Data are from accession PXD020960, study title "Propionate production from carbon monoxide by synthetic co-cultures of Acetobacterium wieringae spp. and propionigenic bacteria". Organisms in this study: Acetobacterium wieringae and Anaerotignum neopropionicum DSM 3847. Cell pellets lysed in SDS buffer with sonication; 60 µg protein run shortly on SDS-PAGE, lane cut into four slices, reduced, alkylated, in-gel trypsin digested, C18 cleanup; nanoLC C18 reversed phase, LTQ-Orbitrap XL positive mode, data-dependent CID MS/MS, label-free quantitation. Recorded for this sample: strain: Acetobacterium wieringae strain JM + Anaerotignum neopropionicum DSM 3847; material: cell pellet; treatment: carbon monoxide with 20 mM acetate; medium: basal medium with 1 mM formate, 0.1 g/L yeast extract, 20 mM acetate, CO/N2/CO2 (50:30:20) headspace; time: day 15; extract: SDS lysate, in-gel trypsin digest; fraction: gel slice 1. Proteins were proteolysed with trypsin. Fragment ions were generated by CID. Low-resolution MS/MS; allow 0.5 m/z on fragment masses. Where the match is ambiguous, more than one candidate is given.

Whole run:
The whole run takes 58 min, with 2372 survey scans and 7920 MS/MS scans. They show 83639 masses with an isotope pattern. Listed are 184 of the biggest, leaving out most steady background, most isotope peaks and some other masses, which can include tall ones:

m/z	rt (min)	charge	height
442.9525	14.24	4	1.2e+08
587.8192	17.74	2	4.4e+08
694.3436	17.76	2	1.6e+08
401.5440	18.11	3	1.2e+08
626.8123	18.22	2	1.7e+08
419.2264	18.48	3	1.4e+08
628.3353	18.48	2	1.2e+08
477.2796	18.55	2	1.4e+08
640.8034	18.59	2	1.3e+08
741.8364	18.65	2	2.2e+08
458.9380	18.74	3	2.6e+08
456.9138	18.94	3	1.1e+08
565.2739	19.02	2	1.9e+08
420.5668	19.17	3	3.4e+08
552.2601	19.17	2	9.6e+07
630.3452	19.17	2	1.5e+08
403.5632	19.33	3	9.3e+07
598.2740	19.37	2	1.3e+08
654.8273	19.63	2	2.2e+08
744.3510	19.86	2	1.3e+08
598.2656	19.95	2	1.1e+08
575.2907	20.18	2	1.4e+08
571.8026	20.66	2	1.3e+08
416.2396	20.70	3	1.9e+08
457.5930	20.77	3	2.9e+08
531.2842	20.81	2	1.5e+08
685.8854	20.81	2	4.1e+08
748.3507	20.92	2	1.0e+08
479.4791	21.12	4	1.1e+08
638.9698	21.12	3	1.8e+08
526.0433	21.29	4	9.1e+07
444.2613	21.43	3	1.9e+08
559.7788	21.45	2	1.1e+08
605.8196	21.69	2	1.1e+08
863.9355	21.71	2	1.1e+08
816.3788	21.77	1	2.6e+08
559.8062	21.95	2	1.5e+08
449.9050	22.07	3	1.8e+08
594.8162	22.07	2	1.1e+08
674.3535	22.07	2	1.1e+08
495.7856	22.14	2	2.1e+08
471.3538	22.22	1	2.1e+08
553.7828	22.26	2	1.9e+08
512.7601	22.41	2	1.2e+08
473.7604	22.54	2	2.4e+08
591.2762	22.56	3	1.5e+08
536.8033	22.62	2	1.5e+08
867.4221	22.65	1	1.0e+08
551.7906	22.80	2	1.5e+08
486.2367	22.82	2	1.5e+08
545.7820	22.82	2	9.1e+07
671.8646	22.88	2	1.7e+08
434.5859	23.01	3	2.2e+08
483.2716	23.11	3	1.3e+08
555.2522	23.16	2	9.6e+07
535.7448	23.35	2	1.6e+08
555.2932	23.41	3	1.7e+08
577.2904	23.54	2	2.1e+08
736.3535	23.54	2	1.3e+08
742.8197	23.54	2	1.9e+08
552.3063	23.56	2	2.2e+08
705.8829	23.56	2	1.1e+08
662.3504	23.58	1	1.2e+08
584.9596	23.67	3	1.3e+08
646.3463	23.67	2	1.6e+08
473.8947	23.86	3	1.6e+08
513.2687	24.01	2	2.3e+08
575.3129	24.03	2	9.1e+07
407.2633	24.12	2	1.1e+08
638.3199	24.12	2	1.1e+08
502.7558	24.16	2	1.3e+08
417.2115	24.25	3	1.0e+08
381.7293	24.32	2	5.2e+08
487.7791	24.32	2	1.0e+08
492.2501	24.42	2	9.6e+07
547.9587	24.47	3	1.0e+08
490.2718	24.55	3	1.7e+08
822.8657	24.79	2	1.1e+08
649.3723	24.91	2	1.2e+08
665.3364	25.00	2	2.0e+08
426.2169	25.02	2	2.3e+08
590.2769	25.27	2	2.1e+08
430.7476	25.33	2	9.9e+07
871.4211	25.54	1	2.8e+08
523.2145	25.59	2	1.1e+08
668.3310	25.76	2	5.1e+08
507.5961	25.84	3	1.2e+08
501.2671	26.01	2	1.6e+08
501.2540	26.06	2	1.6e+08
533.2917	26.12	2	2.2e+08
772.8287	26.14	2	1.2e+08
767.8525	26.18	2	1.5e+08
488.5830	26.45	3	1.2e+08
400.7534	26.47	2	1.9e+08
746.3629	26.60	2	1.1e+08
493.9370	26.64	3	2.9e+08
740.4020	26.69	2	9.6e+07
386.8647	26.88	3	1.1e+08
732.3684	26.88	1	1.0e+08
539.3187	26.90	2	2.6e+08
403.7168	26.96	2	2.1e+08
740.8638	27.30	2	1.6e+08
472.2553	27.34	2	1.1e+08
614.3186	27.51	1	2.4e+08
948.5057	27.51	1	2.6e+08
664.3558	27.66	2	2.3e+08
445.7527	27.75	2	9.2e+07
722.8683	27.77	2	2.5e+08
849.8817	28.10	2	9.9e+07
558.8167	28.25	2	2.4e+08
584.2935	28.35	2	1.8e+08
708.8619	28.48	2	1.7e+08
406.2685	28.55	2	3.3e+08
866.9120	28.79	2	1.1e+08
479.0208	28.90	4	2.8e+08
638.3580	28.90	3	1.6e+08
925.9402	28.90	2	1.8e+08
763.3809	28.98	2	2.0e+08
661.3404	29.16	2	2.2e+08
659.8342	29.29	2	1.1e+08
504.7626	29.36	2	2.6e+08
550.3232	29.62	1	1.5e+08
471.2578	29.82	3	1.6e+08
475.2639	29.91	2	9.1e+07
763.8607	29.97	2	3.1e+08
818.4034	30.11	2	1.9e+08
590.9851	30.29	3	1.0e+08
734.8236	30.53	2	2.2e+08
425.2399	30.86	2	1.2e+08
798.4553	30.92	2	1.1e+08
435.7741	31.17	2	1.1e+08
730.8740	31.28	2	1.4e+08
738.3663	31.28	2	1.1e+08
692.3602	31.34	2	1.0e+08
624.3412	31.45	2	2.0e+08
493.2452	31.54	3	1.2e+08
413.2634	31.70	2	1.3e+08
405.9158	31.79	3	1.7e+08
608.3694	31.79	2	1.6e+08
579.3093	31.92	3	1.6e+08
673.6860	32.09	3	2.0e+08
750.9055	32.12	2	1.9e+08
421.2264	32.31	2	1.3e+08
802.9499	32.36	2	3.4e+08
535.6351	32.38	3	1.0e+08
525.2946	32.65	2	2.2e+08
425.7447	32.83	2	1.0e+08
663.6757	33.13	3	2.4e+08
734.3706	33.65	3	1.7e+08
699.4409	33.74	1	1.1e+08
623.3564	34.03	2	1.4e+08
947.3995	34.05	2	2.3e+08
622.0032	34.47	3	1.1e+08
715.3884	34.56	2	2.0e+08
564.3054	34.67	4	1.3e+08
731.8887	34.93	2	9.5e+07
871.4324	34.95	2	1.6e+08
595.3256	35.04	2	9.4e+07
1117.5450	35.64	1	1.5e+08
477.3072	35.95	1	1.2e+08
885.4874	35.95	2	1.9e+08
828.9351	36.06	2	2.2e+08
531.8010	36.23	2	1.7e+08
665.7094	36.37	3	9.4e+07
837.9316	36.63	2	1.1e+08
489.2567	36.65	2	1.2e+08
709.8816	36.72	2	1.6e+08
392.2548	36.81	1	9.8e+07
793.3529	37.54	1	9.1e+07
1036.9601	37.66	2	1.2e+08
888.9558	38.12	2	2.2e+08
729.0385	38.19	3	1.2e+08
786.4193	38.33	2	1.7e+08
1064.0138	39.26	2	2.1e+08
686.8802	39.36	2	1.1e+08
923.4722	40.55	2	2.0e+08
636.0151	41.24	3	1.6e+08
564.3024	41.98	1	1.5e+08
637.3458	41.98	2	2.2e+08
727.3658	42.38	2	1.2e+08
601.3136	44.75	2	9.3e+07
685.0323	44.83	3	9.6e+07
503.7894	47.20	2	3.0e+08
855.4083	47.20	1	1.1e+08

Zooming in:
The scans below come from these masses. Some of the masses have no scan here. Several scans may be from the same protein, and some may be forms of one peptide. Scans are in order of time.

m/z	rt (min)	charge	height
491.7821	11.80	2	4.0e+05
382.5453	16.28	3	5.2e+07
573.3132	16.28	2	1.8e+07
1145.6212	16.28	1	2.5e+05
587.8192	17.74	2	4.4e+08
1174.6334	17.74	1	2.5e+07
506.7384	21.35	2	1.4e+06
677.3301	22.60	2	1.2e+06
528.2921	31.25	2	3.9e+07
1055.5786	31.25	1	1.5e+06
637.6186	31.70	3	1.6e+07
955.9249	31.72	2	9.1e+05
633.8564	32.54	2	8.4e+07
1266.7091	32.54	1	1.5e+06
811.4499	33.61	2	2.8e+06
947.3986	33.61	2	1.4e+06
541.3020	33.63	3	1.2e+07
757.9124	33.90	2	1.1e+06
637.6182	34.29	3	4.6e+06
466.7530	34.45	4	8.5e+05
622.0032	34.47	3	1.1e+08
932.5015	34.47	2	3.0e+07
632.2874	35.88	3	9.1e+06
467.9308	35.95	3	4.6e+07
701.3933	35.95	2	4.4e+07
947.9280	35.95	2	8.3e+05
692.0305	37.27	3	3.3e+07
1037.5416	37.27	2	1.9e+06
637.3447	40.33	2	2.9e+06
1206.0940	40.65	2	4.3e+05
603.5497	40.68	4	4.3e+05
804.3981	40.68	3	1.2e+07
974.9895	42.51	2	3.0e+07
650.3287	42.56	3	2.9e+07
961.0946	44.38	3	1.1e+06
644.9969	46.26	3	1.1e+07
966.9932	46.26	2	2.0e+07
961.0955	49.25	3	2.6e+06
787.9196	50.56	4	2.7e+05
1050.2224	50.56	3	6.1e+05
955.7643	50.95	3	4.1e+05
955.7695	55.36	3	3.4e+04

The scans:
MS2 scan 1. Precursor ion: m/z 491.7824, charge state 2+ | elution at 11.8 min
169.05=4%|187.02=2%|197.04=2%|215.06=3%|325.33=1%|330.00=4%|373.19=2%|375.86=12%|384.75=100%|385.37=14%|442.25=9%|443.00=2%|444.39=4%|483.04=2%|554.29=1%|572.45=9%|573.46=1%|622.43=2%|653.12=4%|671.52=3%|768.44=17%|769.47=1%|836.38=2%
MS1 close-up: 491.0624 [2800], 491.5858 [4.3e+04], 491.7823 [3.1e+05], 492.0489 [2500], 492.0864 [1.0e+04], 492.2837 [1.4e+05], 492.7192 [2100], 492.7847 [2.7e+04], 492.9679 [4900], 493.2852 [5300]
Likeliest peptide: VDPVKAPEK
Conf.: 0.99
Not ruled out: none
Protein: Aldehyde-alcohol dehydrogenase (adhE, A0A136WFY6, Anaerotignum neopropionicum)
Ions assigned: 215.06 -> b2, 373.19 -> y3, 375.86 -> y7-H2O++, 384.75 -> y7++, 442.25 -> y8++, 444.39 -> y4, 572.45 -> y5, 573.46 -> y5 iso1, 671.52 -> y6, 768.44 -> y7, 769.47 -> y7 iso1

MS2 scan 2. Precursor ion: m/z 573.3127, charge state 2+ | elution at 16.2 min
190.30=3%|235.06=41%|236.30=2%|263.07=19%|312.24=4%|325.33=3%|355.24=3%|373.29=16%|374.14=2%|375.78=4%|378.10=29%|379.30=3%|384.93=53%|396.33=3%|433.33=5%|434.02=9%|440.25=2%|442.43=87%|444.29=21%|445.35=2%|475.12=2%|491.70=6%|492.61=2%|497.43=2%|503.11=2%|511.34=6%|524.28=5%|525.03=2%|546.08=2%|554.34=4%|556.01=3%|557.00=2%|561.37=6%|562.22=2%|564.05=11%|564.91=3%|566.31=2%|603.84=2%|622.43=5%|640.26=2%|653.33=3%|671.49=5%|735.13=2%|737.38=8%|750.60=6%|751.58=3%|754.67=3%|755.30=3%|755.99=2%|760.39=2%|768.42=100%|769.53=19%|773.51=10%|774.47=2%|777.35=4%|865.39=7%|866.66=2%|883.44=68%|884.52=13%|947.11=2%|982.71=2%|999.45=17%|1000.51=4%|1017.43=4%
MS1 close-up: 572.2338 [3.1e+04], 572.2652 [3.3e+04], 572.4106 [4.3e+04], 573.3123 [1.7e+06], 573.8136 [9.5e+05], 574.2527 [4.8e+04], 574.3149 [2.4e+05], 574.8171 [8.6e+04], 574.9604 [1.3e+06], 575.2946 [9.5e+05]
Against scan 1, this peptide measures about 163.06 Da heavier. Recurring here: scan 1's y3, y4, y6, y7, y7++ and y8++. Shifted by that mass: that scan's b2 to 378.10 (b3 here).
Likeliest peptide: YVDPVKAPEK
Conf.: 0.99
Not ruled out: none
Protein: Aldehyde-alcohol dehydrogenase (adhE, A0A136WFY6, Anaerotignum neopropionicum)
Ions assigned: 235.06 -> a2, 263.07 -> b2, 355.24 -> y3-H2O, 373.29 -> y3, 374.14 -> y3 iso1, 378.10 -> b3, 384.93 -> y7++, 442.43 -> y8++, 444.29 -> y4, 445.35 -> y4 iso1, 554.34 -> y5-H2O, 564.05 -> precursor-H2O++, 653.33 -> y6-H2O, 671.49 -> y6, 755.30 -> b7-H2O, 768.42 -> y7, 769.53 -> y7 iso1, 773.51 -> b7, 774.47 -> b7 iso1, 865.39 -> y8-H2O, 883.44 -> y8, 884.52 -> y8 iso1, 999.45 -> b9, 1000.51 -> b9 iso1

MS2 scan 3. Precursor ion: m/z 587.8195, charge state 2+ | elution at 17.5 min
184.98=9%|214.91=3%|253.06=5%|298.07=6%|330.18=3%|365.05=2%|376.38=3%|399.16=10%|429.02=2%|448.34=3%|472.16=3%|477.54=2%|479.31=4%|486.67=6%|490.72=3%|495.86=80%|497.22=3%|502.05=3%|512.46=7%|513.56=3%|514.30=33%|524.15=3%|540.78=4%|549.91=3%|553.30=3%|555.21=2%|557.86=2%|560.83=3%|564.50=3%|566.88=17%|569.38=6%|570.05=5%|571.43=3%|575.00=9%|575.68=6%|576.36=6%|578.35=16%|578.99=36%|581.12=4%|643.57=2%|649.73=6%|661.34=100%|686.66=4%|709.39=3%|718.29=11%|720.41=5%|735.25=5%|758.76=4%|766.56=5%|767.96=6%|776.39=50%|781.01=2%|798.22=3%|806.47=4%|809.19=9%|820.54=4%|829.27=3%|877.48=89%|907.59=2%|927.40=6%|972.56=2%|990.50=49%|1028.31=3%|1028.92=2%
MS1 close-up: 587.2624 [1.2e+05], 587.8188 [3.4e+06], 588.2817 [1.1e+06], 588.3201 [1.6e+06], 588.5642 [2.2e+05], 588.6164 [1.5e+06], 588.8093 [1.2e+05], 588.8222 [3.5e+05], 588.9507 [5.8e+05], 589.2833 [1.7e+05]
Likeliest peptide: AIITDPSTQTK
Conf.: 0.99
Not ruled out: none
Protein: Aldehyde-alcohol dehydrogenase (adhE, A0A136WFY6, Anaerotignum neopropionicum)
Ions assigned: 184.98 -> b2, 298.07 -> b3, 376.38 -> y3, 399.16 -> b4, 495.86 -> y9++, 514.30 -> b5, 578.99 -> precursor-H2O++, 661.34 -> y6, 776.39 -> y7, 877.48 -> y8, 927.40 -> b9, 972.56 -> y9-H2O, 990.50 -> y9

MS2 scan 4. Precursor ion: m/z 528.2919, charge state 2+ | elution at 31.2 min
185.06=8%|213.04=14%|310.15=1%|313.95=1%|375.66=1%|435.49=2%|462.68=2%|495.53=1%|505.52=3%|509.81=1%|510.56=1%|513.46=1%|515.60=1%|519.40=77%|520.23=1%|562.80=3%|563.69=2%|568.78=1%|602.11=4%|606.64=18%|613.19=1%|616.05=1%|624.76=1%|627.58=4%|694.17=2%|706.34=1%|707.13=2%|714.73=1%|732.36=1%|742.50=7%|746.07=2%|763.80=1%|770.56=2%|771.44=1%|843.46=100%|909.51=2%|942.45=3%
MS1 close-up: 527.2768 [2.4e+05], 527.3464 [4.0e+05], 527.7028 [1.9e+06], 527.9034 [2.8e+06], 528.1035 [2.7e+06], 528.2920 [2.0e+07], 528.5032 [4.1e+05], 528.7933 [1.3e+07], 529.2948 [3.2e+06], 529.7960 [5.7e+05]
Likeliest peptide: IVTDGFLYK
Conf.: 0.99
Not ruled out: none
Protein: Aldehyde-alcohol dehydrogenase (adhE, A0A136WFY6, Anaerotignum neopropionicum)
Ions assigned: 185.06 -> a2, 213.04 -> b2, 519.40 -> precursor-H2O++, 627.58 -> y5, 742.50 -> y6, 843.46 -> y7, 942.45 -> y8

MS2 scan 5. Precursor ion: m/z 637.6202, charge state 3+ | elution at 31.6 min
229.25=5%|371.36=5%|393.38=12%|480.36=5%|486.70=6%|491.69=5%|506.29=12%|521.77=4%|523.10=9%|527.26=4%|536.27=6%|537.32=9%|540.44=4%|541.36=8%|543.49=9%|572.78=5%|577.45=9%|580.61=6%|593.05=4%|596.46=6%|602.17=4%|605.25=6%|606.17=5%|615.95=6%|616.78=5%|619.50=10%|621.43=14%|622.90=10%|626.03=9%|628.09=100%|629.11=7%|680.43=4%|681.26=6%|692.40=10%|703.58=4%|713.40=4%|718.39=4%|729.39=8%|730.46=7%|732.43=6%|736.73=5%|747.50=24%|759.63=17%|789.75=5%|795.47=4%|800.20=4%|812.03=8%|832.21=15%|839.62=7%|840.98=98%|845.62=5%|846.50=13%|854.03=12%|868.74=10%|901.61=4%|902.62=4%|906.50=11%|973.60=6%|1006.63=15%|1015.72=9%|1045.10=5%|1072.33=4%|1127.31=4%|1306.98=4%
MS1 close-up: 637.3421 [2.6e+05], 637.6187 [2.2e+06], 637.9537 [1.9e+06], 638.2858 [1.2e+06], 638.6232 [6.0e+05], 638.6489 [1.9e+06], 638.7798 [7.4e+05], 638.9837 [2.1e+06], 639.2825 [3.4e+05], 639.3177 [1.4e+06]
Likeliest peptide: VMYEHPEADFADLAM(ox)R
Conf.: 0.99
Not ruled out: none
Protein: Aldehyde-alcohol dehydrogenase (adhE, A0A136WFY6, Anaerotignum neopropionicum)
Ions assigned: 393.38 -> y3, 506.29 -> y4, 523.10 -> b4, 621.43 -> y5, 692.40 -> y6, 703.58 -> b12++, 729.39 -> a6, 759.63 -> y13++, 795.47 -> b14++, 839.62 -> y7, 840.98 -> y14++, 868.74 -> b15++, 906.50 -> y15++, 1072.33 -> b9

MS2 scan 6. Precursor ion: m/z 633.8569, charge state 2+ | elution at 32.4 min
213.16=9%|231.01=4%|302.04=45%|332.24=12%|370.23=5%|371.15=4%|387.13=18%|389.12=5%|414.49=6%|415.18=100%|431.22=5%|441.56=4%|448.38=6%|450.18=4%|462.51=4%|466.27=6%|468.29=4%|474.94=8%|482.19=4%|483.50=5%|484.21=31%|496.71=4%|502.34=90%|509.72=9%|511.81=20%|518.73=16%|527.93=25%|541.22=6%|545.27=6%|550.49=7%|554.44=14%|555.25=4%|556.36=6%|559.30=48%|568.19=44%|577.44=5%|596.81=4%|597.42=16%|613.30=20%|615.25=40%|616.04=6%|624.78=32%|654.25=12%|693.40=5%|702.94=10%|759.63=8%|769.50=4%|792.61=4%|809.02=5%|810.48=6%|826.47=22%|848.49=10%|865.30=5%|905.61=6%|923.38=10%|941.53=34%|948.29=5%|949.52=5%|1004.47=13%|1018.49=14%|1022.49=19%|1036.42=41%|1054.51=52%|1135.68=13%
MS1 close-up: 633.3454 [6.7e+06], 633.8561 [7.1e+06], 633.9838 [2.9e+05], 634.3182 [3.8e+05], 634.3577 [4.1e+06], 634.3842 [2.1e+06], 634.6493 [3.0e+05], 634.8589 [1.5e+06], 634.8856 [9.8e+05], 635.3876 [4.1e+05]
Likeliest peptide: LVIDGGVGHTSVL
Conf.: 0.99
Not ruled out: none
Protein: Aldehyde-alcohol dehydrogenase (adhE, A0A136WFY6, Anaerotignum neopropionicum)
Ions assigned: 213.16 -> b2, 231.01 -> y2, 518.73 -> b11++ or y11-H2O++, 527.93 -> y11++, 556.36 -> y5, 568.19 -> b12++ or y12-H2O++, 577.44 -> y12++, 613.30 -> y6, 624.78 -> precursor-H2O++, 654.25 -> b7, 693.40 -> b8-H2O, 769.50 -> y8, 826.47 -> y9, 848.49 -> b9, 923.38 -> y10-H2O, 941.53 -> y10, 949.52 -> b10, 1018.49 -> b11-H2O, 1036.42 -> b11, 1054.51 -> y11, 1135.68 -> b12

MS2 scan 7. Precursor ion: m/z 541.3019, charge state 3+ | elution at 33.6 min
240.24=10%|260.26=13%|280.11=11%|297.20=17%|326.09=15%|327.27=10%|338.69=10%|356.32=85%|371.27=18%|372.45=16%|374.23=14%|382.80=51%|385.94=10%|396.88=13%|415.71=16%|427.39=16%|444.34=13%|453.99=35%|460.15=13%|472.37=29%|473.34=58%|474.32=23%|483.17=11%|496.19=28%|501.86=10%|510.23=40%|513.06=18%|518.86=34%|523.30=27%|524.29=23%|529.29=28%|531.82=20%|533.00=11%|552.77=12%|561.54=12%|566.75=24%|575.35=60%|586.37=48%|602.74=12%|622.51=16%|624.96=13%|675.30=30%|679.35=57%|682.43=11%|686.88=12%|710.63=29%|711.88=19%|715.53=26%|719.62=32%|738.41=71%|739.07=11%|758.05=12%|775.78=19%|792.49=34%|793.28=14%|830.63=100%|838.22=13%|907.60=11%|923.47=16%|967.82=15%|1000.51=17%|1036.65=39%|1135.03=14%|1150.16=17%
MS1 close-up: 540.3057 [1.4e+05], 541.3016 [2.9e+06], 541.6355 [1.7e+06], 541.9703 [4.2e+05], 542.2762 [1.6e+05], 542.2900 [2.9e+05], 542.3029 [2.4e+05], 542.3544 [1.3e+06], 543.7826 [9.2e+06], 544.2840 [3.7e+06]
Likeliest peptide: AISHNVGIDELVNIK
Conf.: 0.99
Not ruled out: none
Protein: Aldehyde-alcohol dehydrogenase (adhE, A0A136WFY6, Anaerotignum neopropionicum)
Ions assigned: 260.26 -> y2, 356.32 -> y3-H2O, 374.23 -> y3, 396.88 -> b8++, 415.71 -> y7++, 453.99 -> b9++, 472.37 -> y8++, 473.34 -> y4, 474.32 -> y4 iso1, 518.86 -> b10++, 523.30 -> b5, 575.35 -> b11++, 586.37 -> y5, 622.51 -> b6, 624.96 -> b12++, 679.35 -> b7, 715.53 -> y6, 719.62 -> y13++, 738.41 -> b14++, 792.49 -> b8, 830.63 -> y7, 907.60 -> b9, 1000.51 -> y9, 1036.65 -> b10

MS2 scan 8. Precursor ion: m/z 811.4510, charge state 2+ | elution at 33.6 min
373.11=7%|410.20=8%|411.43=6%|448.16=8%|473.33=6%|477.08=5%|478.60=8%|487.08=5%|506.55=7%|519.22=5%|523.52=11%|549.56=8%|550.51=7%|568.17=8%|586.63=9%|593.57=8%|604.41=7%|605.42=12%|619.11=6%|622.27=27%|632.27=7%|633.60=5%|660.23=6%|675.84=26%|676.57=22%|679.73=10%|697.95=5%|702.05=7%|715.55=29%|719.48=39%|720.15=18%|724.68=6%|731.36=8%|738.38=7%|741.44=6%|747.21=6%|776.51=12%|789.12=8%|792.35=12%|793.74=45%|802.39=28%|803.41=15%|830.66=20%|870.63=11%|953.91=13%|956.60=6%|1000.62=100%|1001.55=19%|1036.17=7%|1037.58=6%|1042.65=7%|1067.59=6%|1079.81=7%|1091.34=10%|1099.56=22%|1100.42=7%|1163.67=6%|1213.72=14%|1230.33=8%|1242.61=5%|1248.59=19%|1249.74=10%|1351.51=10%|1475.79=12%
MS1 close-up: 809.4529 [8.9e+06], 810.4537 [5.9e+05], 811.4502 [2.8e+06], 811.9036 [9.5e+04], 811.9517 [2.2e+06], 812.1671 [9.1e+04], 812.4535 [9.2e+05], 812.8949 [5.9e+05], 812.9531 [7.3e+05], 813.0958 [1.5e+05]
Same neutral mass as scan 7, at another charge and at about the same time. Shared peaks include scan 7's b6, b8, y4, y5, y6, y7, y9 and y13++.
Likeliest peptide: AISHNVGIDELVNIK
Conf.: 0.99
Not ruled out: none
Protein: Aldehyde-alcohol dehydrogenase (adhE, A0A136WFY6, Anaerotignum neopropionicum)
Ions assigned: 473.33 -> y4, 523.52 -> b5, 586.63 -> y5, 604.41 -> b6-H2O, 605.42 -> b6-NH3, 622.27 -> b6, 675.84 -> y12++, 715.55 -> y6, 719.48 -> y13++, 792.35 -> b8, 802.39 -> precursor-H2O++, 830.66 -> y7, 1000.62 -> y9, 1001.55 -> y9 iso1, 1099.56 -> y10, 1100.42 -> y10 iso1, 1213.72 -> y11, 1248.59 -> b12, 1249.74 -> b12 iso1, 1475.79 -> b14

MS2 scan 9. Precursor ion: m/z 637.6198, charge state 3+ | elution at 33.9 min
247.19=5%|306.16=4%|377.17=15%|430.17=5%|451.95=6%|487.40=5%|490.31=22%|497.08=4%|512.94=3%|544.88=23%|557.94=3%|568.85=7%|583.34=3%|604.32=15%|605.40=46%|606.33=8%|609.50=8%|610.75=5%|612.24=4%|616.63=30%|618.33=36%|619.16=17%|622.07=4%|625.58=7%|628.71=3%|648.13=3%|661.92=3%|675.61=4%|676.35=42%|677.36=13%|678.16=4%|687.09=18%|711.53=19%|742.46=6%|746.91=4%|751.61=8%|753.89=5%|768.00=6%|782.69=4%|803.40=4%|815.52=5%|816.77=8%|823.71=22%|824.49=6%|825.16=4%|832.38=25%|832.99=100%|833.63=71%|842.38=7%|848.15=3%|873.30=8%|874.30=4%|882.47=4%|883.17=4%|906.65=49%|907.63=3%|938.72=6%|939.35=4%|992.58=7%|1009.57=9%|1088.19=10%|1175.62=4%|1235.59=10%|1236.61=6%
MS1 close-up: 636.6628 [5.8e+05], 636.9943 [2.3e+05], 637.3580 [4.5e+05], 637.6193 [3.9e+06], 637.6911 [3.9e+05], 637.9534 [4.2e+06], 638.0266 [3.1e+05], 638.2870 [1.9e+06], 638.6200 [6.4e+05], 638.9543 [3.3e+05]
Likeliest peptide: VM(ox)YEHPEADFADLAMR
Conf.: 0.99
Not ruled out: none
Protein: Aldehyde-alcohol dehydrogenase (adhE, A0A136WFY6, Anaerotignum neopropionicum)
Ions assigned: 247.19 -> b2, 306.16 -> y2, 377.17 -> y3, 487.40 -> b8++, 490.31 -> y4, 544.88 -> b9++, 605.40 -> y5, 606.33 -> y5 iso1, 618.33 -> y11++ or b10++, 676.35 -> y6 or b5, 687.09 -> y12++, 711.53 -> b12++, 751.61 -> y13++, 768.00 -> b13++, 803.40 -> b14++, 832.99 -> y14++, 906.65 -> y15++, 1009.57 -> y9, 1235.59 -> y11 or b10

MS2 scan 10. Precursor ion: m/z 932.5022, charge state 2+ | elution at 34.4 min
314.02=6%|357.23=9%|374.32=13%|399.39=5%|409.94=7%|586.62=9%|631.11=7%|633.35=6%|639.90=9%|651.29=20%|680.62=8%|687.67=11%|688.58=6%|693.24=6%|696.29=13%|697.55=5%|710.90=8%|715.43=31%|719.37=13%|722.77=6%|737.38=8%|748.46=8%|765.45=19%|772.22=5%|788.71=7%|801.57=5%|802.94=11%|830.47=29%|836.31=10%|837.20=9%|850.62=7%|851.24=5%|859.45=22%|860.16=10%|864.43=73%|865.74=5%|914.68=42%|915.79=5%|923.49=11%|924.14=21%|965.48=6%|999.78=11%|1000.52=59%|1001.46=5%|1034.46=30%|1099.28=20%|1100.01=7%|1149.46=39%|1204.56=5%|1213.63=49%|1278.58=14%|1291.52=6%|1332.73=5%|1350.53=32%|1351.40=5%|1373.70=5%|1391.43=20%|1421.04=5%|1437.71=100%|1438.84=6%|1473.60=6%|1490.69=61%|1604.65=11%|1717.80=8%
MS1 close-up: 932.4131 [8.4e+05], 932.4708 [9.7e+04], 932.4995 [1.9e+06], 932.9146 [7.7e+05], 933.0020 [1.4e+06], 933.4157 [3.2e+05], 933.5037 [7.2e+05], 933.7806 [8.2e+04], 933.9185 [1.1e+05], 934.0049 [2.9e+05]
Compared with scan 8, this peptide measures about 242.10 Da heavier. Recurring here: that scan's y6, y7, y9, y11 and y13++. Moved by the same mass: scan 8's b5 to 765.45 (b8 here), b6 to 864.43 (b9 here), b8 to 1034.46 (b11 here), b12 to 1490.69 (b15 here), b14 to 1717.80 (b17 here).
Likeliest peptide: AGNAISHNVGIDELVNIK
Conf.: 0.99
Not ruled out: none
Protein: Aldehyde-alcohol dehydrogenase (adhE, A0A136WFY6, Anaerotignum neopropionicum)
Ions assigned: 314.02 -> b4, 357.23 -> y3-NH3, 374.32 -> y3, 633.35 -> b7-H2O, 639.90 -> b13++, 651.29 -> b7, 696.29 -> b14++, 715.43 -> y6, 719.37 -> y13++, 765.45 -> b8, 830.47 -> y7, 859.45 -> b17++ or y16-H2O++, 864.43 -> b9, 923.49 -> precursor-H2O++, 1000.52 -> y9, 1001.46 -> y9 iso1, 1034.46 -> b11, 1149.46 -> b12, 1213.63 -> y11, 1278.58 -> b13, 1332.73 -> y12-H2O, 1350.53 -> y12, 1351.40 -> y12 iso1, 1373.70 -> b14-H2O, 1437.71 -> y13, 1438.84 -> y13 iso1, 1473.60 -> b15-NH3, 1490.69 -> b15, 1604.65 -> b16, 1717.80 -> b17

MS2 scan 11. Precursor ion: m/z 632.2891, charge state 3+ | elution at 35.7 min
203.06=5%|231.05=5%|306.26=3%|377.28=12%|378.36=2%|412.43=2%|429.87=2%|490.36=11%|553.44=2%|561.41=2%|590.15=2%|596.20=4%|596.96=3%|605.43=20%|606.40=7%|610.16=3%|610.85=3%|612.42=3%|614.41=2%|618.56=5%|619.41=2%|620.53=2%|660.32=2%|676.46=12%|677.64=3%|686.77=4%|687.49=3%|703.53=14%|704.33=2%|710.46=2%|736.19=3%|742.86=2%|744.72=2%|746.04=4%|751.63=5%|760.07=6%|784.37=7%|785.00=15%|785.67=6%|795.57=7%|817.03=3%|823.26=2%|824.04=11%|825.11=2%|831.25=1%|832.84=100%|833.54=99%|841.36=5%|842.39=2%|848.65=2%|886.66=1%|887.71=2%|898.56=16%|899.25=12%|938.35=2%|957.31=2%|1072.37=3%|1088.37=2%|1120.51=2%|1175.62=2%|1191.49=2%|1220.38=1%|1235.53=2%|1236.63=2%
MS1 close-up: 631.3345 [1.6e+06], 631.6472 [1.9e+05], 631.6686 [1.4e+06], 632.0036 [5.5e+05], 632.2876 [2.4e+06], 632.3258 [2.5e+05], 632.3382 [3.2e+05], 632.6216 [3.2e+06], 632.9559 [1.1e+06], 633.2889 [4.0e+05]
Against scan 9, the neutral mass is about 15.99 Da lighter. Recurring here: that scan's y2, y3, y4, y5 and y14++. Moved by the same mass, divided by the ion's charge: scan 9's b2 to 231.05, b12++ to 703.53, b13++ to 760.07, b14++ to 795.57, y15++ to 898.56.
Likeliest peptide: VMYEHPEADFADLAMR
Conf.: 0.99
Not ruled out: none
Protein: Aldehyde-alcohol dehydrogenase (adhE, A0A136WFY6, Anaerotignum neopropionicum)
Ions assigned: 231.05 -> b2, 306.26 -> y2, 377.28 -> y3, 378.36 -> y3 iso1, 412.43 -> y7++, 490.36 -> y4, 605.43 -> y5, 606.40 -> y5 iso1, 618.56 -> y11++, 660.32 -> b5, 676.46 -> y6, 677.64 -> y6 iso1, 703.53 -> b12++, 760.07 -> b13++, 795.57 -> b14++, 824.04 -> y14-H2O++, 832.84 -> y14++, 898.56 -> y15++, 1072.37 -> b9, 1235.53 -> y11, 1236.63 -> y11 iso1

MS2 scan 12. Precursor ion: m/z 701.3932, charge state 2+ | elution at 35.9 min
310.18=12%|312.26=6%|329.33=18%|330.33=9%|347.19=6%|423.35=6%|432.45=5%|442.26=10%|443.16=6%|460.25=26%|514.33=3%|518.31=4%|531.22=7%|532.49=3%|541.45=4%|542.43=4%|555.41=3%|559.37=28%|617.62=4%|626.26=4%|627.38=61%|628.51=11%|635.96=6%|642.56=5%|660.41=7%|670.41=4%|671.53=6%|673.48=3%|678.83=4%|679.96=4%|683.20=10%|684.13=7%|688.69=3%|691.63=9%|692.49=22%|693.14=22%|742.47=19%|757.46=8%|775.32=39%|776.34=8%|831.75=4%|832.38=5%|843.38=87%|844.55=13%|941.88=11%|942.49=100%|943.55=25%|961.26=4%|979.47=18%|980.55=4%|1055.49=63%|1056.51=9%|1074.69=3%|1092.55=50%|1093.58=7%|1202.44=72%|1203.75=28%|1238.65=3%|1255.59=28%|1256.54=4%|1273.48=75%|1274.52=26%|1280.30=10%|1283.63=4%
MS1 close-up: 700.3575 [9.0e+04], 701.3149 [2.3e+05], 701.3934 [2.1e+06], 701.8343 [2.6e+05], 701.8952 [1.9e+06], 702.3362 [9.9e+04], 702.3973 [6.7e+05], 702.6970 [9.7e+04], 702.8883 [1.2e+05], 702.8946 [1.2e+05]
Relative to scan 4, this peptide measures about 346.20 Da heavier. The peaks in common include that scan's y5, y6, y7 and y8. Moved by the same mass: scan 4's b2 to 559.37 (b5 here).
Likeliest peptide: KAFIVTDGFLYK
Conf.: 0.99
Not ruled out: none
Protein: Aldehyde-alcohol dehydrogenase (adhE, A0A136WFY6, Anaerotignum neopropionicum)
Ions assigned: 310.18 -> y2, 347.19 -> b3, 423.35 -> y3, 442.26 -> b4-H2O, 460.25 -> b4, 531.22 -> a5, 541.45 -> b5-H2O, 542.43 -> b5-NH3, 559.37 -> b5, 627.38 -> y5, 628.51 -> y5 iso1, 660.41 -> b6, 692.49 -> precursor-H2O++, 742.47 -> y6, 757.46 -> b7-H2O, 775.32 -> b7, 776.34 -> b7 iso1, 832.38 -> b8, 843.38 -> y7, 844.55 -> y7 iso1, 942.49 -> y8, 943.55 -> y8 iso1, 979.47 -> b9, 980.55 -> b9 iso1, 1055.49 -> y9, 1056.51 -> y9 iso1, 1074.69 -> b10-H2O, 1092.55 -> b10, 1093.58 -> b10 iso1, 1202.44 -> y10, 1238.65 -> b11-NH3, 1255.59 -> b11, 1273.48 -> y11, 1274.52 -> y11 iso1

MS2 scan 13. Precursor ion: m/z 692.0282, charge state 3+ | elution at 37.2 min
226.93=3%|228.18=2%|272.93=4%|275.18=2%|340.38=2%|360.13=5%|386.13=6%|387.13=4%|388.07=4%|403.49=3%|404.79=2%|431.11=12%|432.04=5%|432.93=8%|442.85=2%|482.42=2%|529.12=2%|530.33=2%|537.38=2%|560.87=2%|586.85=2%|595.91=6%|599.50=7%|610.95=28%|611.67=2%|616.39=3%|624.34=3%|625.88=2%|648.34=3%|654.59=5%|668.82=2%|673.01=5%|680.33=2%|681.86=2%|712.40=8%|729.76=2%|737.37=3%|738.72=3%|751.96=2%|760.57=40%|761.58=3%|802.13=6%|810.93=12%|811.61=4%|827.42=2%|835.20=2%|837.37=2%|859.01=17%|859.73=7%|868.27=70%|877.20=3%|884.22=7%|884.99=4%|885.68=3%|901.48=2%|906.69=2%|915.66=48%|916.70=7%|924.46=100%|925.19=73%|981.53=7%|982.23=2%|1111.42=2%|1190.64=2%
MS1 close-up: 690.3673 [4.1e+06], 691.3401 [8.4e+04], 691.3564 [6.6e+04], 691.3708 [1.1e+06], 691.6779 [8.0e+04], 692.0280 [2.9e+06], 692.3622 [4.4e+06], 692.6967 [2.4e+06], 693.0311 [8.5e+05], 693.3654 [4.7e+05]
Likeliest peptide: ILINTPSSHGGIGDLYNFR
Conf.: 0.99
Not ruled out: none
Protein: Aldehyde-alcohol dehydrogenase (adhE, A0A136WFY6, Anaerotignum neopropionicum)
Ions assigned: 340.38 -> b3, 482.42 -> b9++, 595.91 -> b12++, 599.50 -> y4, 610.95 -> y17-H2O+++, 681.86 -> b14++, 712.40 -> y5, 760.57 -> y14++, 810.93 -> y15++ or b16-H2O++, 827.42 -> y6, 859.01 -> y16-H2O++, 868.27 -> y16++, 877.20 -> b17++, 915.66 -> y17-H2O++, 924.46 -> y17++, 1190.64 -> b12

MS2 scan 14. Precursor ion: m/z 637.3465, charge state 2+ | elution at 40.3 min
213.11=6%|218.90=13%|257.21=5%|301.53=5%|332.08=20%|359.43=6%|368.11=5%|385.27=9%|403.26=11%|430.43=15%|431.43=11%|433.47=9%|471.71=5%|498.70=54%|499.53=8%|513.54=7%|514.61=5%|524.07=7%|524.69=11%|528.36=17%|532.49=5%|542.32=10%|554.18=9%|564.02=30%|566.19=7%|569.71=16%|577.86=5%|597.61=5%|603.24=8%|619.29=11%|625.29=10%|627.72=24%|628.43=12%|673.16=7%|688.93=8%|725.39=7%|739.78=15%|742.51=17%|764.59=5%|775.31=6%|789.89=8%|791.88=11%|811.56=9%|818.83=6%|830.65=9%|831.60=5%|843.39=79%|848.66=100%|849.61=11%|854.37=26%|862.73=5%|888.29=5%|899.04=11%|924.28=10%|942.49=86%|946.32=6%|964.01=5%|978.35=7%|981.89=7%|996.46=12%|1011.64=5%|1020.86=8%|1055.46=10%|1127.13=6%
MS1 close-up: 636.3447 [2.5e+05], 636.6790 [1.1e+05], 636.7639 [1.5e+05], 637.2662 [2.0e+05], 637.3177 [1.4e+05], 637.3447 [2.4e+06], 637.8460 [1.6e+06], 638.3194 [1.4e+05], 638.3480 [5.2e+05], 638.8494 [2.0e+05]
Relative to scan 12, the neutral mass is about 128.09 Da lighter. Recurring here: scan 12's y6, y7, y8 and y9. Moved by the same mass: that scan's b3 to 218.90 (b2 here), b4 to 332.08 (b3 here), b6 to 532.49 (b5 here).
Likeliest peptide: AFIVTDGFLYK
Conf.: 0.99
Not ruled out: none
Protein: Aldehyde-alcohol dehydrogenase (adhE, A0A136WFY6, Anaerotignum neopropionicum)
Ions assigned: 218.90 -> b2, 332.08 -> b3, 403.26 -> a4, 471.71 -> y8++, 528.36 -> y9++, 532.49 -> b5, 619.29 -> a6, 628.43 -> precursor-H2O++, 725.39 -> y6-NH3, 742.51 -> y6, 843.39 -> y7, 942.49 -> y8, 1055.46 -> y9

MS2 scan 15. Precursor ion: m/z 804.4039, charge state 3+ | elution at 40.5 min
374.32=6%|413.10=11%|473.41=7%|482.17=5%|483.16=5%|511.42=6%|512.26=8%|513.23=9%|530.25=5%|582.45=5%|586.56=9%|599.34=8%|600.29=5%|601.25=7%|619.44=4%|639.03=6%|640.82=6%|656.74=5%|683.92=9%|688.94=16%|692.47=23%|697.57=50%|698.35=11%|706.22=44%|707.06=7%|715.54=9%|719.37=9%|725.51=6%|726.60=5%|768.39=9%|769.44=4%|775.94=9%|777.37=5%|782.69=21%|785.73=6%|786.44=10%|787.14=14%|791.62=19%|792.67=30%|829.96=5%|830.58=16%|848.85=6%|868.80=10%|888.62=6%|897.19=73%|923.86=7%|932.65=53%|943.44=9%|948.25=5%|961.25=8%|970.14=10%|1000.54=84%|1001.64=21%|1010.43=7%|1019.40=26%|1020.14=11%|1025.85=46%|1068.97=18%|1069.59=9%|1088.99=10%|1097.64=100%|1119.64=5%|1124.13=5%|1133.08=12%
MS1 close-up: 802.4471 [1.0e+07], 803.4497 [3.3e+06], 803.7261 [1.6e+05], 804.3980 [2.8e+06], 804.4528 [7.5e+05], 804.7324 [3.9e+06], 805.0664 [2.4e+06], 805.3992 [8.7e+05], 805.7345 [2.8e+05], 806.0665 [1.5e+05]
Against scan 10, this peptide measures about 547.20 Da heavier. The peaks in common include that scan's y3, y6, y7, y9 and y13++. Moved by the same mass, divided by the ion's charge: that scan's b14++ to 970.14 (b19++ here).
Likeliest peptide: GC(cam)GSWAGNAISHNVGIDELVNIK
Conf.: 0.90
Not ruled out: none
Protein: Aldehyde-alcohol dehydrogenase (adhE, A0A136WFY6, Anaerotignum neopropionicum)
Ions assigned: 374.32 -> y3, 473.41 -> y4, 530.25 -> b5-H2O, 586.56 -> y5, 601.25 -> b6-H2O, 656.74 -> b13++, 706.22 -> b14++, 715.54 -> y6, 719.37 -> y13++, 775.94 -> y14++, 791.62 -> b16++, 830.58 -> y7, 848.85 -> b17++, 868.80 -> y16++, 897.19 -> y17++, 932.65 -> y18++, 943.44 -> y8, 970.14 -> b19++, 1000.54 -> y9, 1001.64 -> y9 iso1, 1019.40 -> b20++, 1025.85 -> y19++, 1068.97 -> y20++, 1097.64 -> y21++, 1133.08 -> b22++

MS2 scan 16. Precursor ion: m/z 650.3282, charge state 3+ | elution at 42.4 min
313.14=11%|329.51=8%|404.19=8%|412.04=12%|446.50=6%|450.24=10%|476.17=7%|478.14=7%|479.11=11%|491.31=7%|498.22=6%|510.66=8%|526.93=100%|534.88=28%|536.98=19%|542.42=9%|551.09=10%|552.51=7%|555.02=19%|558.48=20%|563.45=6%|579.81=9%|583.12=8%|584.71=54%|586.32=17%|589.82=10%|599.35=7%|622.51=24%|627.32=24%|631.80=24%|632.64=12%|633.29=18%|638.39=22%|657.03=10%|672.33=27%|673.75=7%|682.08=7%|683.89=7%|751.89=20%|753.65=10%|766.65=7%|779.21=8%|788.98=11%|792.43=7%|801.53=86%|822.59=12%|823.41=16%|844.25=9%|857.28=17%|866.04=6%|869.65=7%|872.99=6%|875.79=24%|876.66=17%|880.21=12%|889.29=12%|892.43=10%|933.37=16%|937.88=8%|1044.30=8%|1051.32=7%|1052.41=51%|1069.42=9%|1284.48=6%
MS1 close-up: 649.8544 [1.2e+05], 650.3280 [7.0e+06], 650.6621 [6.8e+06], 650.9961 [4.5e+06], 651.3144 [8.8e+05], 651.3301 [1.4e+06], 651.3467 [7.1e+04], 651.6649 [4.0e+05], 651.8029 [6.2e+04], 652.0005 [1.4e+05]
Likeliest peptide: EFAPDVIIAIGGGSAM(ox)DAAK
Conf.: 0.90
Not ruled out: none
Protein: Aldehyde-alcohol dehydrogenase (adhE, A0A136WFY6, Anaerotignum neopropionicum)
Ions assigned: 404.19 -> y4, 551.09 -> y5, 555.02 -> b11-H2O++, 622.51 -> y6, 792.43 -> y17-H2O++, 801.53 -> y17++, 823.41 -> y9

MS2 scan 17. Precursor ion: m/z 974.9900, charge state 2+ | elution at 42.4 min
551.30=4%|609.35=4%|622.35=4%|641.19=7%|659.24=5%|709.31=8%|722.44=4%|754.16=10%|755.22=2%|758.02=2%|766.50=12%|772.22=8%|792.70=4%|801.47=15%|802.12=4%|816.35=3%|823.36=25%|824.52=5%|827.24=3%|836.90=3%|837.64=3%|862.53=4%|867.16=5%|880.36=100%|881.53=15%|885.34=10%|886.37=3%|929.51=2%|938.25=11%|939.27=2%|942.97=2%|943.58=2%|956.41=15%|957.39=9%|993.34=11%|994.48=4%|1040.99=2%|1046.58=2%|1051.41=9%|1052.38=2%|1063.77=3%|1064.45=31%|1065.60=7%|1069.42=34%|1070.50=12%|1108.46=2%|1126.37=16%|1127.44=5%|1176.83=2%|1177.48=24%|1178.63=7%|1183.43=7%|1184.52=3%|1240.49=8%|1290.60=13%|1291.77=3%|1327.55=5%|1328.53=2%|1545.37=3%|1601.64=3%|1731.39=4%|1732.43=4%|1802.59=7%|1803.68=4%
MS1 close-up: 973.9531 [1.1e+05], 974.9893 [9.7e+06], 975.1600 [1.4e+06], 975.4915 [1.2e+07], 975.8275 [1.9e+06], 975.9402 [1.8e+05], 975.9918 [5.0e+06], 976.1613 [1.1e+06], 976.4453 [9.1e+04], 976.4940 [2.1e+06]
The same neutral mass as scan 16, at another charge and at about the same time. The peaks in common include that scan's y5, y6, y9 and y17++.
Likeliest peptide: EFAPDVIIAIGGGSAM(ox)DAAK
Conf.: 0.99
Not ruled out: none
Protein: Aldehyde-alcohol dehydrogenase (adhE, A0A136WFY6, Anaerotignum neopropionicum)
Ions assigned: 551.30 -> y5, 622.35 -> y6, 641.19 -> b6-H2O, 659.24 -> b6, 709.31 -> y7, 754.16 -> b7-H2O, 755.22 -> b7-H2O iso1, 766.50 -> y8, 772.22 -> b7, 801.47 -> y17++, 823.36 -> y9, 824.52 -> y9 iso1, 836.90 -> y18++, 880.36 -> y10, 881.53 -> y10 iso1, 885.34 -> b8, 886.37 -> b8 iso1, 938.25 -> b9-H2O, 939.27 -> b9-H2O iso1, 956.41 -> b9, 957.39 -> b9 iso1, 993.34 -> y11, 994.48 -> y11 iso1, 1051.41 -> b10-H2O, 1052.38 -> b10-H2O iso1, 1064.45 -> y12, 1065.60 -> y12 iso1, 1069.42 -> b10, 1070.50 -> b10 iso1, 1108.46 -> b11-H2O, 1126.37 -> b11, 1127.44 -> b11 iso1, 1177.48 -> y13, 1178.63 -> y13 iso1, 1183.43 -> b12, 1184.52 -> b12 iso1, 1240.49 -> b13, 1290.60 -> y14, 1291.77 -> y14 iso1, 1327.55 -> b14, 1328.53 -> b14 iso1, 1601.64 -> y17

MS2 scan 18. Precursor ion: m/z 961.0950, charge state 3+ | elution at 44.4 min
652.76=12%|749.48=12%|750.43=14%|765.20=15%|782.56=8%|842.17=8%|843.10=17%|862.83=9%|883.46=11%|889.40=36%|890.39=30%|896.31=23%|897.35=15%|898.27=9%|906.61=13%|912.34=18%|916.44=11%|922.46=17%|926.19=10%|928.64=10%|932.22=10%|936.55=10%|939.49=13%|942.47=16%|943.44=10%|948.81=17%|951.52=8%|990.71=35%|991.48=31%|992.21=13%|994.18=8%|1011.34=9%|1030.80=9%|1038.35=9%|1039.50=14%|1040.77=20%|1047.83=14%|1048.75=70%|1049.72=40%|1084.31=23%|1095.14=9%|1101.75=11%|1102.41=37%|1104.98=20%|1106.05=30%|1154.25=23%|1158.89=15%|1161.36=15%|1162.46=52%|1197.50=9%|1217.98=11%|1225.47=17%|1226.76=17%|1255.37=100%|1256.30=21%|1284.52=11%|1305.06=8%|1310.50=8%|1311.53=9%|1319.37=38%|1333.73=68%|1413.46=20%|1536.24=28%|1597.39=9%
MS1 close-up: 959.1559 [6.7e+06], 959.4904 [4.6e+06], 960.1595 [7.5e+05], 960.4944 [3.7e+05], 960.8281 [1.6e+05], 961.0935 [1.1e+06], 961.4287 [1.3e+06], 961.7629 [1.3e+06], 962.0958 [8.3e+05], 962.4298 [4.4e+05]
Likeliest peptide: YSIADYELM(ox)PTIAISDADMM(ox)MDQPK
Conf.: 0.35
Not ruled out: YSIADYELM(ox)PTIAISDADMMM(ox)DQPK (prob. 0.30); YSIADYELM(ox)PTIAISDADM(ox)MMDQPK (prob. 0.20)
Protein: Aldehyde-alcohol dehydrogenase (adhE, A0A136WFY6, Anaerotignum neopropionicum)
Ions assigned under the best match: 765.20 -> y6, 843.10 -> b15++, 896.31 -> y7, 897.35 -> y7 iso1, 994.18 -> y8-NH3, 1011.34 -> y8, 1102.41 -> b9, 1197.50 -> y10, 1255.37 -> b22++, 1284.52 -> y11, 1310.50 -> b23-H2O++, 1319.37 -> b23++, 1413.46 -> b12

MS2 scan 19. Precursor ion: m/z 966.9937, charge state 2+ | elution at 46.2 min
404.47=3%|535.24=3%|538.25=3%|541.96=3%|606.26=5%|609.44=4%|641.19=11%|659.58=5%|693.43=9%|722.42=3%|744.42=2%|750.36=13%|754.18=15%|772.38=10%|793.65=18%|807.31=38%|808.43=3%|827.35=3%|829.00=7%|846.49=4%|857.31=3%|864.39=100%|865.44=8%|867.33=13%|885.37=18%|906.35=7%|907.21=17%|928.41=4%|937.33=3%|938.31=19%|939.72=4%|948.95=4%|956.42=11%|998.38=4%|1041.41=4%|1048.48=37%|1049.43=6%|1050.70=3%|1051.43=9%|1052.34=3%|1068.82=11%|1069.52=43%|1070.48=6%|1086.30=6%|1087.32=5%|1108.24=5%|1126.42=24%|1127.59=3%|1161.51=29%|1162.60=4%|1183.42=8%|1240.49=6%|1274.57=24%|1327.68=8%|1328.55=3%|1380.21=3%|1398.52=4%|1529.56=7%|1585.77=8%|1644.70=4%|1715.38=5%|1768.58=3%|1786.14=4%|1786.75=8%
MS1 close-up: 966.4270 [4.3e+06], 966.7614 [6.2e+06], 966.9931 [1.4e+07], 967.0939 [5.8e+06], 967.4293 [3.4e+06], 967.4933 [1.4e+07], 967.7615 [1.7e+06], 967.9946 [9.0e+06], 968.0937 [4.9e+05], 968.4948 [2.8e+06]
Relative to scan 16, the neutral mass is about 15.99 Da lighter. Moved by the same mass, divided by the ion's charge: that scan's y5 to 535.24, y6 to 606.26, y9 to 807.31, y17++ to 793.65.
Likeliest peptide: EFAPDVIIAIGGGSAMDAAK
Conf.: 0.99
Not ruled out: none
Protein: Aldehyde-alcohol dehydrogenase (adhE, A0A136WFY6, Anaerotignum neopropionicum)
Ions assigned: 535.24 -> y5, 606.26 -> y6, 641.19 -> b6-H2O, 693.43 -> y7, 744.42 -> a7, 750.36 -> y8, 754.18 -> b7-H2O, 772.38 -> b7, 793.65 -> y17++, 807.31 -> y9, 808.43 -> y9 iso1, 829.00 -> y18++, 864.39 -> y10, 865.44 -> y10 iso1, 867.33 -> b8-H2O, 885.37 -> b8, 928.41 -> a9, 938.31 -> b9-H2O, 956.42 -> b9, 1048.48 -> y12, 1049.43 -> y12 iso1, 1051.43 -> b10-H2O, 1052.34 -> b10-H2O iso1, 1069.52 -> b10, 1070.48 -> b10 iso1, 1126.42 -> b11, 1127.59 -> b11 iso1, 1161.51 -> y13, 1162.60 -> y13 iso1, 1240.49 -> b13, 1274.57 -> y14, 1327.68 -> b14, 1328.55 -> b14 iso1, 1398.52 -> b15, 1529.56 -> b16, 1585.77 -> y17, 1644.70 -> b17, 1786.75 -> b19

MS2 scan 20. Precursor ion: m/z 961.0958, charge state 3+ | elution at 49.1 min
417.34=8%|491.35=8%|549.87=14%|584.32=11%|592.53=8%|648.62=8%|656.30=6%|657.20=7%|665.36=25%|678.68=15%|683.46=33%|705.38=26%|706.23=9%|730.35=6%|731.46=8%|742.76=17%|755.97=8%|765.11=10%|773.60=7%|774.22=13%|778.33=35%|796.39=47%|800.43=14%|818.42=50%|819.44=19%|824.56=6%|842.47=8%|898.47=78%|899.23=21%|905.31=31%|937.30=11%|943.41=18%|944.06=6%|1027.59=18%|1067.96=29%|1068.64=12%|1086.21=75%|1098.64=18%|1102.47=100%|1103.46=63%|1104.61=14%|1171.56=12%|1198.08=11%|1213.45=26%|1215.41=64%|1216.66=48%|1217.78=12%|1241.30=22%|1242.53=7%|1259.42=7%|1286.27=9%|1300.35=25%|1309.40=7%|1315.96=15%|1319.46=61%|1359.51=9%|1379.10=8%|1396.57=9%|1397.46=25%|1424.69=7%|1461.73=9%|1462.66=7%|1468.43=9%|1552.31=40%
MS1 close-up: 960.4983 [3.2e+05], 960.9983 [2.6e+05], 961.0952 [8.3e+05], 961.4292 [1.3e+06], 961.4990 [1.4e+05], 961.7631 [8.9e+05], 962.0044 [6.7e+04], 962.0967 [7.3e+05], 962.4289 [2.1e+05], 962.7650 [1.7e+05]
Likeliest peptide: YSIADYELMPTIAISDADM(ox)M(ox)MDQPK
Conf.: 0.45
Not ruled out: YSIADYELMPTIAISDADM(ox)MM(ox)DQPK (prob. 0.40); YSIADYELMPTIAISDADMM(ox)M(ox)DQPK (prob. 0.15)
Protein: Aldehyde-alcohol dehydrogenase (adhE, A0A136WFY6, Anaerotignum neopropionicum)
Ions assigned under the best match: 417.34 -> b4-H2O, 549.87 -> y9++, 742.76 -> y13++, 765.11 -> y6, 842.47 -> b7, 898.47 -> y16++, 937.30 -> b8-H2O, 1086.21 -> b9, 1198.08 -> b21++, 1213.45 -> y10, 1259.42 -> y22++, 1300.35 -> y11, 1315.96 -> y23++, 1319.46 -> b23++, 1397.46 -> b12

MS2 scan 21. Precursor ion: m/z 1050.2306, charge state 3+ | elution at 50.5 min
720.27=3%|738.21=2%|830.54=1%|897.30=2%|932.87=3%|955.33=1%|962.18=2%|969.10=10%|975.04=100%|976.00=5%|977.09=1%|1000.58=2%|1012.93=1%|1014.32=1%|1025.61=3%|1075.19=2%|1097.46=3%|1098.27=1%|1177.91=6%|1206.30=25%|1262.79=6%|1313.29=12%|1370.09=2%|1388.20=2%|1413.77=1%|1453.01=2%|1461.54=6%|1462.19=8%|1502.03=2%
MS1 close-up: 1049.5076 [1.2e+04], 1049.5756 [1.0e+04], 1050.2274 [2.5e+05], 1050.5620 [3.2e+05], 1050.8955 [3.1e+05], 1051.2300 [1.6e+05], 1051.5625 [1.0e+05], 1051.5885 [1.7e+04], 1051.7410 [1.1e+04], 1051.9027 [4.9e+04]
Compared with scan 15, this peptide measures about 737.48 Da heavier. Recurring here: that scan's y9, y17++, y18++ and y21++. Moved by the same mass, divided by the ion's charge: scan 15's b20++ to 1388.20 (b27++ here), b22++ to 1502.03 (b29++ here).
Likeliest peptide: LLPSLTLGC(cam)GSWAGNAISHNVGIDELVNIK
Conf.: 0.90
Not ruled out: none
Protein: Aldehyde-alcohol dehydrogenase (adhE, A0A136WFY6, Anaerotignum neopropionicum)
Ions assigned: 897.30 -> y17++, 932.87 -> y18++, 975.04 -> y28+++, 1000.58 -> y9, 1097.46 -> y21++, 1177.91 -> y22++, 1206.30 -> y23++, 1262.79 -> y24++, 1313.29 -> y25++, 1370.09 -> y26++, 1388.20 -> b27++, 1413.77 -> b14, 1462.19 -> y28++, 1502.03 -> b29++

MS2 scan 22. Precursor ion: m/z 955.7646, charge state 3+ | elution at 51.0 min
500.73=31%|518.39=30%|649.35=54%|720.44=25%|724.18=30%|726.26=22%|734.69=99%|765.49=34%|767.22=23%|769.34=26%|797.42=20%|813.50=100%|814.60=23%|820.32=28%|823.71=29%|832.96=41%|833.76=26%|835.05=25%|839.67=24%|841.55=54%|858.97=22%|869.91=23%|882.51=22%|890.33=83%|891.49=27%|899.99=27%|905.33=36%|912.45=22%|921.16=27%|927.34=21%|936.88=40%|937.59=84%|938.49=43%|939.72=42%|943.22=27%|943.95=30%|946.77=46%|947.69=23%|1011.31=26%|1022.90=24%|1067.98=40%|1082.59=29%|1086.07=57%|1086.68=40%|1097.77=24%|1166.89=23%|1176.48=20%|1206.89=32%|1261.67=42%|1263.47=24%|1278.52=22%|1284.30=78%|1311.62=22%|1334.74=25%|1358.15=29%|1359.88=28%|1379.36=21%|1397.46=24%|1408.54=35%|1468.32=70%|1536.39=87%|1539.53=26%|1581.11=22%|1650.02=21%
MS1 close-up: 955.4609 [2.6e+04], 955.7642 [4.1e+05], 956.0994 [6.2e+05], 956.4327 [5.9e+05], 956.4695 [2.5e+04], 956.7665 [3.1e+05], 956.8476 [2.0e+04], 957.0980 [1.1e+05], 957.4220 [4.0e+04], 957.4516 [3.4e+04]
Likeliest peptide: YSIADYELMPTIAISDADMM(ox)MDQPK
Conf.: 0.45
Not ruled out: YSIADYELMPTIAISDADMMM(ox)DQPK (prob. 0.30); YSIADYELMPTIAISDADM(ox)MMDQPK (prob. 0.15)
Protein: Aldehyde-alcohol dehydrogenase (adhE, A0A136WFY6, Anaerotignum neopropionicum)
Ions assigned under the best match: 734.69 -> y13++ or b13++, 835.05 -> b15++, 841.55 -> y15++, 890.33 -> y16++, 1011.31 -> y8, 1086.07 -> b9, 1284.30 -> y11 or b11, 1311.62 -> b23++, 1359.88 -> b24++, 1379.36 -> b12-H2O or y12-H2O, 1397.46 -> b12 or y12, 1468.32 -> y13

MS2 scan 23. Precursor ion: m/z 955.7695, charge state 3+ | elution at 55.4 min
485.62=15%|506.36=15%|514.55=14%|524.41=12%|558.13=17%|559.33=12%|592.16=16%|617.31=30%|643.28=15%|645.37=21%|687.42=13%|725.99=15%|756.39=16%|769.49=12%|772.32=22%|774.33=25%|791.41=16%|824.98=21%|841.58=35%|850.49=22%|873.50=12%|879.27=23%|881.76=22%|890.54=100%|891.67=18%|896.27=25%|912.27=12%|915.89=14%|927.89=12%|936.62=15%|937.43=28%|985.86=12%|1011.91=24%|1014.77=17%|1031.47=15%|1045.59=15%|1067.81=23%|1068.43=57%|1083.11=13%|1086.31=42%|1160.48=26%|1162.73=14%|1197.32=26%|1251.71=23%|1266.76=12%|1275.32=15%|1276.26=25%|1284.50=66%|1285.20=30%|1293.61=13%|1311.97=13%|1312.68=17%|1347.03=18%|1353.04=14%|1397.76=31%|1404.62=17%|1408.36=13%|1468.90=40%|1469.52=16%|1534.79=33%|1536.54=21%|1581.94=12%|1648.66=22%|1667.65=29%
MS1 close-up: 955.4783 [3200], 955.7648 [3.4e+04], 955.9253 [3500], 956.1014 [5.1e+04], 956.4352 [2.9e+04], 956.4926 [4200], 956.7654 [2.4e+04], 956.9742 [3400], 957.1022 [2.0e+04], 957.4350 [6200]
Likeliest peptide: YSIADYELMPTIAISDADMMM(ox)DQPK
Conf.: 0.30
Not ruled out: YSIADYELMPTIAISDADMM(ox)MDQPK (prob. 0.30); YSIADYELMPTIAISDADM(ox)MMDQPK (prob. 0.30)
Protein: Aldehyde-alcohol dehydrogenase (adhE, A0A136WFY6, Anaerotignum neopropionicum)
Ions assigned under the best match: 506.36 -> y8++, 617.31 -> y5-NH3, 725.99 -> b13-H2O++ or y13-H2O++, 791.41 -> y14++ or b14++, 841.58 -> y15++, 879.27 -> y7-NH3, 890.54 -> y16++, 896.27 -> y7, 927.89 -> b17++, 937.43 -> b8-H2O, 985.86 -> b18++, 1086.31 -> b9, 1197.32 -> y10, 1251.71 -> y22++, 1284.50 -> y11, 1311.97 -> b23++, 1397.76 -> b12 or y12, 1468.90 -> b13 or y13, 1581.94 -> b14 or y14

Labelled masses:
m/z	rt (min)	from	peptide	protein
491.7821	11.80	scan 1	VDPVKAPEK	adhE
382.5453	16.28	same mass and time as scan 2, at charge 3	YVDPVKAPEK	adhE
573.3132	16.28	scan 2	YVDPVKAPEK	adhE
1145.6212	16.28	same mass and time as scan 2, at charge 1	YVDPVKAPEK	adhE
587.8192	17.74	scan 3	AIITDPSTQTK	adhE
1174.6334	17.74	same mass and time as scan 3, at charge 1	AIITDPSTQTK	adhE
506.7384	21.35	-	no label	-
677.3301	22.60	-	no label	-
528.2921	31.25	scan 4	IVTDGFLYK	adhE
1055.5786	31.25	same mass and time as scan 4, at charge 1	IVTDGFLYK	adhE
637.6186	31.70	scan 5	VMYEHPEADFADLAM(ox)R	adhE
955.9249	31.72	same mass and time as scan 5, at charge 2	VMYEHPEADFADLAM(ox)R	adhE
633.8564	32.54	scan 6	LVIDGGVGHTSVL	adhE
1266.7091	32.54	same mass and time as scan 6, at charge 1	LVIDGGVGHTSVL	adhE
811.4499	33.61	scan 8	AISHNVGIDELVNIK	adhE
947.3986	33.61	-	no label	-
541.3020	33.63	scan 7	AISHNVGIDELVNIK	adhE
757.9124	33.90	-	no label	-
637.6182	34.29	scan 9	VM(ox)YEHPEADFADLAMR	adhE
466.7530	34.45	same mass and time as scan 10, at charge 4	AGNAISHNVGIDELVNIK	adhE
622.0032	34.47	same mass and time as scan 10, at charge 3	AGNAISHNVGIDELVNIK	adhE
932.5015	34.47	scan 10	AGNAISHNVGIDELVNIK	adhE
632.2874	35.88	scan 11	VMYEHPEADFADLAMR	adhE
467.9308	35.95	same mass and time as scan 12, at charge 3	KAFIVTDGFLYK	adhE
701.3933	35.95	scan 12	KAFIVTDGFLYK	adhE
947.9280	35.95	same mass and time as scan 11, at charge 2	VMYEHPEADFADLAMR	adhE
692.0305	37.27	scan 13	ILINTPSSHGGIGDLYNFR	adhE
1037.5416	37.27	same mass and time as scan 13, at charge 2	ILINTPSSHGGIGDLYNFR	adhE
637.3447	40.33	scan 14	AFIVTDGFLYK	adhE
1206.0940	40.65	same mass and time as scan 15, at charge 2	GC(cam)GSWAGNAISHNVGIDELVNIK	adhE
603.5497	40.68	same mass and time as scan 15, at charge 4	GC(cam)GSWAGNAISHNVGIDELVNIK	adhE
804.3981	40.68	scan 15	GC(cam)GSWAGNAISHNVGIDELVNIK	adhE
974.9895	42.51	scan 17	EFAPDVIIAIGGGSAM(ox)DAAK	adhE
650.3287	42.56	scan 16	EFAPDVIIAIGGGSAM(ox)DAAK	adhE
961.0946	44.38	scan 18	YSIADYELM(ox)PTIAISDADMM(ox)MDQPK (site uncertain)	adhE
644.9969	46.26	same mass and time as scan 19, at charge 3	EFAPDVIIAIGGGSAMDAAK	adhE
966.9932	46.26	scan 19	EFAPDVIIAIGGGSAMDAAK	adhE
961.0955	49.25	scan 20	YSIADYELMPTIAISDADM(ox)M(ox)MDQPK (site uncertain)	adhE
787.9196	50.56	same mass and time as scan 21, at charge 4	LLPSLTLGC(cam)GSWAGNAISHNVGIDELVNIK	adhE
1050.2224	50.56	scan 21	LLPSLTLGC(cam)GSWAGNAISHNVGIDELVNIK	adhE
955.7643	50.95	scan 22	YSIADYELMPTIAISDADMM(ox)MDQPK (site uncertain)	adhE
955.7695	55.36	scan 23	YSIADYELMPTIAISDADMMM(ox)DQPK (site uncertain)	adhE

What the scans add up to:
- Scans 1, 2, 3, 4, 5, 6, 7, 8, 9, 10, 11, 12, 13, 14, 15, 16, 17, 18, 19, 20, 21, 22 and 23: 15 peptides of Aldehyde-alcohol dehydrogenase (adhE, A0A136WFY6, Anaerotignum neopropionicum). These scans cover residues 375-397, 410-458, 498-509, 551-570, 574-589 and 626-661 of its 880 residues.